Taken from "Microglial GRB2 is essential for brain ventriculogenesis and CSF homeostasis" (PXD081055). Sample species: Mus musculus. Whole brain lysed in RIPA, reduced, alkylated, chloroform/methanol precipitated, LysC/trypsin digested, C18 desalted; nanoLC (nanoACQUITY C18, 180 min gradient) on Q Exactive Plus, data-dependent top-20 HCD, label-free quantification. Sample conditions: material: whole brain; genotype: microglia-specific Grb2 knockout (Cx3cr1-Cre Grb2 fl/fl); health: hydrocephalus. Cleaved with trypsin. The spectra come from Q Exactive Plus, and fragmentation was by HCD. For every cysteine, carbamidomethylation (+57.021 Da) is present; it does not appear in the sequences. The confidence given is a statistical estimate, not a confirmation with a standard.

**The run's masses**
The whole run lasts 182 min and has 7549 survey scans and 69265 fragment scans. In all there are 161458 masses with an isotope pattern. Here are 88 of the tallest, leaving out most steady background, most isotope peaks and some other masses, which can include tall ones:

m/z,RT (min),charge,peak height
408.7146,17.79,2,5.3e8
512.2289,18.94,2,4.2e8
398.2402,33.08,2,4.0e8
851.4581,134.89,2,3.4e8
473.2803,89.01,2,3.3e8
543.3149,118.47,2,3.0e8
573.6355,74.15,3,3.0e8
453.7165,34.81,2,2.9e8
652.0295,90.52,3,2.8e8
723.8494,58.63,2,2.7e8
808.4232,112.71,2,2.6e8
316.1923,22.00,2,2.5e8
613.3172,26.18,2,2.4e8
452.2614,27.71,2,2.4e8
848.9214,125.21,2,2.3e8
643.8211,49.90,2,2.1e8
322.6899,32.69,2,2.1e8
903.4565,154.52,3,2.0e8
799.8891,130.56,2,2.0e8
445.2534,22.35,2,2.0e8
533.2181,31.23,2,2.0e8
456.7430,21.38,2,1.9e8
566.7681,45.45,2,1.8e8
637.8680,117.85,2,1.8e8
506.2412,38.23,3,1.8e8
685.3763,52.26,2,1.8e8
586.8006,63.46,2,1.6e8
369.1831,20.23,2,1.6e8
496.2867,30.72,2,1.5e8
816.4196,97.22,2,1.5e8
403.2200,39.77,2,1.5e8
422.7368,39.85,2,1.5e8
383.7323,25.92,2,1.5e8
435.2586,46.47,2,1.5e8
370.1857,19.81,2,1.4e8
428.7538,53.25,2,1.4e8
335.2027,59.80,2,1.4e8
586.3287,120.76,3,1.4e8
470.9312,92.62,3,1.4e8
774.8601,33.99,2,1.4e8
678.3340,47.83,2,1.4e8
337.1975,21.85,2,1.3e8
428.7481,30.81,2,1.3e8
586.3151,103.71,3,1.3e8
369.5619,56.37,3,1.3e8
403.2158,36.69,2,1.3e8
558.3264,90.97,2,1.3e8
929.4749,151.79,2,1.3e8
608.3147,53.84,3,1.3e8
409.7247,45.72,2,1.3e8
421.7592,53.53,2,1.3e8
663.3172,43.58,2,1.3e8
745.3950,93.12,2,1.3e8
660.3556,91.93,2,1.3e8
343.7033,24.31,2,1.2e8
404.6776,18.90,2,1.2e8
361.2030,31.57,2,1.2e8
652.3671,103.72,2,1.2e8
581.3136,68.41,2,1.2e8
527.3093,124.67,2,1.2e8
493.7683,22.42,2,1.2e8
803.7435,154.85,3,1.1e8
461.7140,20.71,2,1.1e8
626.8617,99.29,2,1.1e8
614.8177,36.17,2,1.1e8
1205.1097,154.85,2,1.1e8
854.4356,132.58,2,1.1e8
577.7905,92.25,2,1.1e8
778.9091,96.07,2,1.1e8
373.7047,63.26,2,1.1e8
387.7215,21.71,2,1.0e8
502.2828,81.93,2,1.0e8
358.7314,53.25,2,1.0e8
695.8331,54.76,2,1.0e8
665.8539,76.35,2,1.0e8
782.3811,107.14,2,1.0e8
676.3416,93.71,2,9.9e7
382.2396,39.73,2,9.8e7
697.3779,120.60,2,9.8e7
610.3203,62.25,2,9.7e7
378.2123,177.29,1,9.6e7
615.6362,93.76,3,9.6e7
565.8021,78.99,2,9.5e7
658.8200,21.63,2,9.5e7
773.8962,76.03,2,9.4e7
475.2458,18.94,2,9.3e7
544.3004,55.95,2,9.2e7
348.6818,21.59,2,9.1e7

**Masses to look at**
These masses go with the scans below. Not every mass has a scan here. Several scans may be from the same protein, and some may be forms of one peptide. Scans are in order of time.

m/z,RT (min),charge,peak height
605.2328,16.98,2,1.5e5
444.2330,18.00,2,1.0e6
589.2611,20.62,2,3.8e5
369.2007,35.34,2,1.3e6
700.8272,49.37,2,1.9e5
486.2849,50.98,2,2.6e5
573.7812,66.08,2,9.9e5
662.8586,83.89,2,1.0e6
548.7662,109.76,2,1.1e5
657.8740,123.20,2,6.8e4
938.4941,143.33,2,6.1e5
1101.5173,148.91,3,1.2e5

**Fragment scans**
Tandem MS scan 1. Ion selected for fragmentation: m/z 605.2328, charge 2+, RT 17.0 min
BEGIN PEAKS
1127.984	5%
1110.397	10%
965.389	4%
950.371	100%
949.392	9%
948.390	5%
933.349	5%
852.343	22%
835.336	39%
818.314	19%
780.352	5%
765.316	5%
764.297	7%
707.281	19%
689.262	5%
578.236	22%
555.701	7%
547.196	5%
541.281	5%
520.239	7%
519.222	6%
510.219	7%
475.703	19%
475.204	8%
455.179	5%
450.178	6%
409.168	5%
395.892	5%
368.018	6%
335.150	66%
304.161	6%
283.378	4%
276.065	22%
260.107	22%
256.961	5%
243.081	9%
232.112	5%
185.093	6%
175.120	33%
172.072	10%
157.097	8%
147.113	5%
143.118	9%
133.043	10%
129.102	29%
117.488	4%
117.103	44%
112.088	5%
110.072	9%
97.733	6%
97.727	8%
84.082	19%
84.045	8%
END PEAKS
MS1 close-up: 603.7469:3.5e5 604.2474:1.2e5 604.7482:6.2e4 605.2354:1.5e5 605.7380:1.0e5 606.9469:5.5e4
Proposed peptides:
- VCDQEQDCR 99%
Assignments:
immonium E-H2O	84.045
immonium R-NH3	112.088
immonium C(cam)	133.043
y1	175.120
a2	232.112
b2	260.107
internal-CD	276.065
y2	335.150
y6-H2O 2+	409.168
y3	450.178
y8 2+	555.701
y4	578.236
y5-H2O	689.262
y5	707.281
y6-NH3	818.314
y6	835.336
y7-NH3	933.349
y7	950.371
y8	1110.397

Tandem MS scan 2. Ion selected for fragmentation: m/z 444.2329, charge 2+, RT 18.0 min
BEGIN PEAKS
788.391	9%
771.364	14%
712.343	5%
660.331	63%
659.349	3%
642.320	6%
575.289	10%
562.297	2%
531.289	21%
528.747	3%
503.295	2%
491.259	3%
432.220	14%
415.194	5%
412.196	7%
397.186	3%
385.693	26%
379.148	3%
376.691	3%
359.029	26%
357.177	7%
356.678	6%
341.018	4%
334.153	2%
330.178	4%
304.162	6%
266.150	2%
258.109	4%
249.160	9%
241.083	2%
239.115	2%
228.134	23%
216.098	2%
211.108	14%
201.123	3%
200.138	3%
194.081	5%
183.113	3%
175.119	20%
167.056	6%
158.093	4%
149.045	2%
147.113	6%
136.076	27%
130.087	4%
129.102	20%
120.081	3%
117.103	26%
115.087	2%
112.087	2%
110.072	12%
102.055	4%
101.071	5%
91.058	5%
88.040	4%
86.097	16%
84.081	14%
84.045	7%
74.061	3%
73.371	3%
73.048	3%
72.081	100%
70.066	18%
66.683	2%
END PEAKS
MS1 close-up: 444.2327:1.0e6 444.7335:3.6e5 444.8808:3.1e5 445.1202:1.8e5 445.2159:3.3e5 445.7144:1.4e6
Proposed peptides:
- VQEVQER 99%
Assignments:
immonium V	72.081
immonium E-H2O	84.045
immonium Q	101.071
immonium E	102.055
immonium R-NH3	112.087
y1-NH3	158.093
y1	175.119
a2	200.138
b2-NH3	211.108
b2	228.134
internal-QE	258.109
y4 2+	266.150
y2	304.162
b3	357.177
y6-H2O 2+	385.693
y3-NH3	415.194
y3	432.220
y4	531.289
y5-H2O	642.320
y5	660.331
y6-NH3	771.364
y6	788.391

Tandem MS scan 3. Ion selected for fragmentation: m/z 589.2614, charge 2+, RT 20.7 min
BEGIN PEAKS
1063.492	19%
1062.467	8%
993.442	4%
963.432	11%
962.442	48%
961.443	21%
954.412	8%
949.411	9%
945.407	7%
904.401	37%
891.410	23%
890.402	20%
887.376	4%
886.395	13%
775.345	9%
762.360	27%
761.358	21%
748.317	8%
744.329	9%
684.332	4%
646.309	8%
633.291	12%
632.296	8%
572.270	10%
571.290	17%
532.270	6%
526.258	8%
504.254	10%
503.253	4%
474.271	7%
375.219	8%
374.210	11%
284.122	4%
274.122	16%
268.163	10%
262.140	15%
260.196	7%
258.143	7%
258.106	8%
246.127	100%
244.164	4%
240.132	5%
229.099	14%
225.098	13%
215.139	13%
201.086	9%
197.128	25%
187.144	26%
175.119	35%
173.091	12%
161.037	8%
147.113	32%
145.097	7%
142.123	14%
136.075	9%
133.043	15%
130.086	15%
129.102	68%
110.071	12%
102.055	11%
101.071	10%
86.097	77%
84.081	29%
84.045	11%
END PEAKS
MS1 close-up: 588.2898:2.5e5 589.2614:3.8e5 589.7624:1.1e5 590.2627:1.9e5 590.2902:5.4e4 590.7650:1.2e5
Proposed peptides:
- CLEENNGVDK 50%
- CIEENNGVDK 50%
Assignments for the leading candidate:
immonium E-H2O	84.045
immonium K-NH3	84.081
immonium L/I	86.097
immonium E	102.055
y1-H2O	129.102
y1-NH3	130.086
a1	133.043
y1	147.113
a2	246.127
y2	262.140
b2	274.122
y5	532.270
y6	646.309
y7	775.345
y8-H2O	886.395
y8-NH3	887.376
y8	904.401

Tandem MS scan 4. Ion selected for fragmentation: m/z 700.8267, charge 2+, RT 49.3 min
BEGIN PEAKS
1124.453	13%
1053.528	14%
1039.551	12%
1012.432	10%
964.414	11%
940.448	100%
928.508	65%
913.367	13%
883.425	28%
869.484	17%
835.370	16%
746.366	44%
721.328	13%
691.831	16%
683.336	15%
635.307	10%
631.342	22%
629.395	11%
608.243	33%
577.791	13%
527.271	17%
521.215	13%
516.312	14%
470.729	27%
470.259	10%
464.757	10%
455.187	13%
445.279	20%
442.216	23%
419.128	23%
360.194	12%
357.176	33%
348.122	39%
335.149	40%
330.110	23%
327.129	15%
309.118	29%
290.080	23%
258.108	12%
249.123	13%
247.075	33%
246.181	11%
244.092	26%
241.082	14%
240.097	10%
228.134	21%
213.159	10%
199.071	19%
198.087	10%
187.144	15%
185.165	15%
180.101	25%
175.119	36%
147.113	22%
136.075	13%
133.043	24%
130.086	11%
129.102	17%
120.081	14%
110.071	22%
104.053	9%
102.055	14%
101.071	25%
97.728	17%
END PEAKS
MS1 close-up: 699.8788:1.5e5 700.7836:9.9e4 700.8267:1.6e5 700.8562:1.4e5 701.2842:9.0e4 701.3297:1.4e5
Proposed peptides:
- MDTIGHDDEVIR 99%
Assignments:
immonium E	102.055
immonium M	104.053
immonium H	110.071
y1	175.119
b2	247.075
b3-H2O	330.110
b3	348.122
y7 2+	442.216
y8 2+	470.729
y4	516.312
y9 2+	527.271
y10 2+	577.791
y5	631.342
y11 2+	635.307
y6	746.366
y7	883.425
y8	940.448
y9	1053.528
Likely co-fragmented peptide: EFCENLSADCR (2+), giving y2 335.149, y4 521.215, y5 608.243, y6 721.328, y7 835.370, y8 964.414

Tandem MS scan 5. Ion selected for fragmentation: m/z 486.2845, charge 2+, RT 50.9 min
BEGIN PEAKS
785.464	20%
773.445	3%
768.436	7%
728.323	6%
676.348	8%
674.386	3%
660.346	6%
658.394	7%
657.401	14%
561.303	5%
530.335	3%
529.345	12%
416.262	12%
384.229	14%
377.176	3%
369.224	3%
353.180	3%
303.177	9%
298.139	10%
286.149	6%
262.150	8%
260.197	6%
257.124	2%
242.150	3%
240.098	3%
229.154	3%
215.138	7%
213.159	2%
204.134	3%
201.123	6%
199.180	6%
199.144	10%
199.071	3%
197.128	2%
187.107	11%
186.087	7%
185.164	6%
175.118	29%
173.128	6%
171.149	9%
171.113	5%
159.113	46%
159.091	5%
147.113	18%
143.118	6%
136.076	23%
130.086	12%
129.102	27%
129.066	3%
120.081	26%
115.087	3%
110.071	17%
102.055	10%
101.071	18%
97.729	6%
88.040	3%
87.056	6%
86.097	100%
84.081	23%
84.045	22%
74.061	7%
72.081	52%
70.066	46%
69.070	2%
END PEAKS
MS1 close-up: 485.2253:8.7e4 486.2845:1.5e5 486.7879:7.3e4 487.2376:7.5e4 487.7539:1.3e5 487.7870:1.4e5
Proposed peptides:
- SVQQLIQR 99%
Assignments:
immonium V	72.081
immonium Q-NH3	84.045
immonium L/I	86.097
immonium Q	101.071
a2	159.113
y1	175.118
b2	187.107
internal-QL	242.150
internal-QQ	257.124
y2-NH3	286.149
b3-NH3	298.139
y2	303.177
y3	416.262
y4	529.345
y5	657.401
y6-NH3	768.436
y6	785.464

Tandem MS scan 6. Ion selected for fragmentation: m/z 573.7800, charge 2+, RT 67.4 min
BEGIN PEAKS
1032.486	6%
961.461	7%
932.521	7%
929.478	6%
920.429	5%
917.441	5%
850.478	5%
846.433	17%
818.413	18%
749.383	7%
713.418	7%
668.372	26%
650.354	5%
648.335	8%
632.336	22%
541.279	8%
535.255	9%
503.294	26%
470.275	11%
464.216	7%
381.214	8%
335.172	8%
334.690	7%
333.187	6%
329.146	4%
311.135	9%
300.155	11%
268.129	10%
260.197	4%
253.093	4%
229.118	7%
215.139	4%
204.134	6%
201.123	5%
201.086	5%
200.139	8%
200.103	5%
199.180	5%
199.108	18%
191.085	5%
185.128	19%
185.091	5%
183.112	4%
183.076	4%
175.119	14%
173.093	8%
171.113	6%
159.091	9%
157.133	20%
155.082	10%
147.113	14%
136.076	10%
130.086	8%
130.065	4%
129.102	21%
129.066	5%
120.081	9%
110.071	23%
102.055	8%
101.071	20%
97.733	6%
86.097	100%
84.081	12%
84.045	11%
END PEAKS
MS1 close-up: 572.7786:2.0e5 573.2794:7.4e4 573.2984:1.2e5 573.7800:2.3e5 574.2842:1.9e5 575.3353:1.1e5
Proposed peptides:
- EAQWEGLTGR 99%
Assignments:
immonium E-H2O	84.045
immonium L/I	86.097
immonium Q	101.071
a1	102.055
immonium W	159.091
a2	173.093
y1	175.119
b2-H2O	183.076
b2	201.086
internal-EGL	300.155
b3-H2O	311.135
b3	329.146
y3	333.187
y5	503.294
y6	632.336
y7	818.413

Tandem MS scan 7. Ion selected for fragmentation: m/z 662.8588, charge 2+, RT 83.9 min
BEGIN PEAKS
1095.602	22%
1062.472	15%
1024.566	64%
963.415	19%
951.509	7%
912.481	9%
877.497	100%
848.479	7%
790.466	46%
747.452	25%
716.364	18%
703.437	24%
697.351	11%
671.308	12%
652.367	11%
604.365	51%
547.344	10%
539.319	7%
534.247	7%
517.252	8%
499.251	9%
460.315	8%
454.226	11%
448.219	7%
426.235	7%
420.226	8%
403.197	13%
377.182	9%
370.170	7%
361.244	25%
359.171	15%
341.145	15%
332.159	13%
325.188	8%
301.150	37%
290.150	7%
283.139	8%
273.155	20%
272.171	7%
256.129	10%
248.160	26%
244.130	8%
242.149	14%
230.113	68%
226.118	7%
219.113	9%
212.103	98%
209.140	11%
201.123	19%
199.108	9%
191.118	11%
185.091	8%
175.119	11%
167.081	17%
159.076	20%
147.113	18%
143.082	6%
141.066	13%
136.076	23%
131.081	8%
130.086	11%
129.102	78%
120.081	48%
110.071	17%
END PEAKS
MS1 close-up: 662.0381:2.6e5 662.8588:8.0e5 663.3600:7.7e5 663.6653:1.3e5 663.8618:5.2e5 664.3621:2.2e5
Proposed peptides:
- ASAAFSSVGSVITK 99%
Assignments:
immonium F	120.081
y1-H2O	129.102
y1-NH3	130.086
a2	131.081
b2-H2O	141.066
internal-AA	143.082
y1	147.113
b2	159.076
internal-AF-CO	191.118
b3-H2O	212.103
internal-AF	219.113
internal-SVG-H2O	226.118
b3	230.113
internal-SVG	244.130
y2	248.160
a4	273.155
b4-H2O	283.139
internal-AAF	290.150
b4	301.150
y3	361.244
internal-SAAF	377.182
a5	420.226
b5	448.219
y4	460.315
y5	547.344
y6	604.365
y7	703.437
y8	790.466
y9	877.497
y10	1024.566
y11	1095.602
Likely co-fragmented peptide: DIKPENLLVYEHQDGSK (3+), giving y5 534.247, y6 671.308, b6 697.351, y8 963.415

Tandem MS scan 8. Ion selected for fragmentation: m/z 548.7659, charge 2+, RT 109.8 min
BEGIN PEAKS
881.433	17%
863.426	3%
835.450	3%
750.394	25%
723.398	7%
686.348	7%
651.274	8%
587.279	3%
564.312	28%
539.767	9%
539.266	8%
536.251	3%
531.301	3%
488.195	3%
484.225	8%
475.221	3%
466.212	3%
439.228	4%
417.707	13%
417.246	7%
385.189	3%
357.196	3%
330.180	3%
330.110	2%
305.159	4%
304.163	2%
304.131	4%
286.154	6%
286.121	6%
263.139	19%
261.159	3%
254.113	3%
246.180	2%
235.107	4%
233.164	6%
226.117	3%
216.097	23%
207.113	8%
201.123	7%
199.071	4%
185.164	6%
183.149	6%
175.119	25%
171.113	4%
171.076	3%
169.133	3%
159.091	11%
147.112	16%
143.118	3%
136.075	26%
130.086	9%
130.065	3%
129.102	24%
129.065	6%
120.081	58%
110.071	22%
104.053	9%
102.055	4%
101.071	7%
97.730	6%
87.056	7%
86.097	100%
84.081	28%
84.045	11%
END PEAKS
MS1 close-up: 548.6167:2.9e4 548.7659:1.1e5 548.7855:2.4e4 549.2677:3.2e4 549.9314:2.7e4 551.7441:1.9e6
Proposed peptides:
- TNMWFLER 99%
Assignments:
immonium E-H2O	84.045
immonium L/I	86.097
immonium N	87.056
immonium E	102.055
immonium M	104.053
immonium F	120.081
immonium W	159.091
y1	175.119
b2-NH3	199.071
b2	216.097
internal-FL-CO	233.164
internal-FL	261.159
y2-H2O	286.154
y2	304.163
b3-NH3	330.110
y3	417.246
y4	564.312
y5	750.394
y6-H2O	863.426
y6	881.433

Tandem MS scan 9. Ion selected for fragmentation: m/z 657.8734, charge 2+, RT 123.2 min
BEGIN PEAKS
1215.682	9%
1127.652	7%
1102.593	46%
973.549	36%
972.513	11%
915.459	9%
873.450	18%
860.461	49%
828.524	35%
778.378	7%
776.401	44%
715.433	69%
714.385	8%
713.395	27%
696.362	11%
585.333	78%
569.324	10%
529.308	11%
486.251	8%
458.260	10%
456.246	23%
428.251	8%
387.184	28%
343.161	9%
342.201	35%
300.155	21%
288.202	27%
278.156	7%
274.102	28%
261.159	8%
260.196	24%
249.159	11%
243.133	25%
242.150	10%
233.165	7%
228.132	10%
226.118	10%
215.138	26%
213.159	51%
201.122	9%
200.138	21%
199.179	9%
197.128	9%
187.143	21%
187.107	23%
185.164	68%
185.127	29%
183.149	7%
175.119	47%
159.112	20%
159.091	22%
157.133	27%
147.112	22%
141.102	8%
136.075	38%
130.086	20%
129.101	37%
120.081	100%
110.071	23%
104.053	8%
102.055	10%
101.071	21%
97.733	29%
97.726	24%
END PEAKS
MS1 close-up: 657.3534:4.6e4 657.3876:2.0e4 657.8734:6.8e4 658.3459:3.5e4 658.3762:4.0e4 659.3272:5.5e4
Proposed peptides:
- VLELFQPAELR 99%
Assignments:
immonium Q	101.071
immonium E	102.055
immonium F	120.081
y1	175.119
a2	185.164
b2	213.159
y2	288.202
b3	342.201
y5	585.333
y6-NH3	696.362
y6	713.395
y7	860.461
y8	973.549
y9	1102.593
y10	1215.682

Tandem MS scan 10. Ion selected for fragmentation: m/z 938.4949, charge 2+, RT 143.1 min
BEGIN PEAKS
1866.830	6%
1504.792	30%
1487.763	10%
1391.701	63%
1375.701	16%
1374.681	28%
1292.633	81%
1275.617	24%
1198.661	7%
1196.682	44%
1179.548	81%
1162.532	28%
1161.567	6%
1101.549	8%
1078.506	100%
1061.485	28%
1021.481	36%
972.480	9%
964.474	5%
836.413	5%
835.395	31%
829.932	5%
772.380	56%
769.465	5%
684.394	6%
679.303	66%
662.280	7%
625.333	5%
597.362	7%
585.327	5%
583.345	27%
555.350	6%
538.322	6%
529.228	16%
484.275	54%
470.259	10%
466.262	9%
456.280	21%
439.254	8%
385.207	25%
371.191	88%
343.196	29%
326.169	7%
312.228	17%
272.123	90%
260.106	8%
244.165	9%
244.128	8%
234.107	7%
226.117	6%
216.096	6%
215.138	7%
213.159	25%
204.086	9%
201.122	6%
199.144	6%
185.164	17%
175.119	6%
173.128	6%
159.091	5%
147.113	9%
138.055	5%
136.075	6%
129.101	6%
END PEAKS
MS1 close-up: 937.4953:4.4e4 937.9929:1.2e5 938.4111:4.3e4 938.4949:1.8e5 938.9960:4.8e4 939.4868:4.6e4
Proposed peptides:
- EAAVLVEDM[Oxidation]TQLLDRR as its M+1 isotope 35%
Assignments:
y1	175.119
a3	244.128
b3	272.123
internal-VLV	312.228
a4	343.196
b4	371.191
a5	456.280
b5-H2O	466.262
internal-QLLD	470.259
b5	484.275
a6	555.350
b6	583.345
y10-NH3	1275.617
y10	1292.633
y11-NH3	1374.681
y11	1391.701
y12-NH3	1487.763
y12	1504.792

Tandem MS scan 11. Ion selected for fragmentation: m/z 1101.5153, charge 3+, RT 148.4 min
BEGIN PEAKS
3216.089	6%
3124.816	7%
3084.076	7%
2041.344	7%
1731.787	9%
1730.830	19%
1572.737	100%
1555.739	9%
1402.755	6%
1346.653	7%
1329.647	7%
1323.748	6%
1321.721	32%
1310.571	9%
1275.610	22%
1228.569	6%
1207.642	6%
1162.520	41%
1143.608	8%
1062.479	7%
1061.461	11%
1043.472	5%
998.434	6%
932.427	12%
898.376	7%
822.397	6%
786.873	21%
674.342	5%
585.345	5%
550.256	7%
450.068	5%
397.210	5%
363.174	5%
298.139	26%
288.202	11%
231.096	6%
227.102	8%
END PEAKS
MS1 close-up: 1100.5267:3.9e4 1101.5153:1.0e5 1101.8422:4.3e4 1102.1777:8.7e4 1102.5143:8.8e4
Proposed peptides:
- TEPVAEEGEDAVTMLSAPEALTEEEQEELR 90%
Assignments:
internal-EP	227.102
b2	231.096
y2	288.202
internal-APE	298.139
internal-EPVA	397.210
y5	674.342
y13 2+	786.873
y14 2+	822.397
y7	932.427
y8-H2O	1043.472
y8	1061.461
y9	1162.520
y10	1275.610
b13-H2O	1310.571
y11	1346.653
y13-NH3	1555.739
b15	1572.737
y15	1730.830

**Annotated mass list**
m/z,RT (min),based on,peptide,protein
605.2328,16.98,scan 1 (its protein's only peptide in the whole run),VCDQEQDCR,Vldlr (rests on one peptide)
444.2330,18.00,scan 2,VQEVQER,Usp9x (or a close relative)
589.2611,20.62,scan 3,CLEENNGVDK (I or L uncertain),Slc1a3 (or a close relative)
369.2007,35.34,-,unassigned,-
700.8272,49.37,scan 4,MDTIGHDDEVIR,Usp9x
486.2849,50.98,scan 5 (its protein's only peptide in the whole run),SVQQLIQR,Xpnpep3 (rests on one peptide)
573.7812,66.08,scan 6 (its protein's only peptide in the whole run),EAQWEGLTGR,Grik3 (rests on one peptide)
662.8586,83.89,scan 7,ASAAFSSVGSVITK,Tpd52
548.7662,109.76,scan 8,TNMWFLER,C2cd4c
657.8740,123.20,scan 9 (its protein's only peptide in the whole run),VLELFQPAELR,Herc3 (rests on one peptide)
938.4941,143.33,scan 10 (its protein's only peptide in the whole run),EAAVLVEDM[Oxidation]TQLLDRR as its M+1 isotope (only a guess),"Zscan22, if the peptide is right (rests on one peptide)"
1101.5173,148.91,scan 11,TEPVAEEGEDAVTMLSAPEALTEEEQEELR,Tpd52

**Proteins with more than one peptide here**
- Scans 2 and 4: 2 peptides of Ubiquitin carboxyl-terminal hydrolase 9X (Usp9x, P70398). These scans cover residues 651-657 and 1956-1967 of its 2559 residues. 1 of the peptides could also come from a close relative.
- Scans 7 and 11: 2 peptides of Tumor protein D52 (Tpd52, Q62393). These scans cover residues 50-79 and 149-162 of its 224 residues.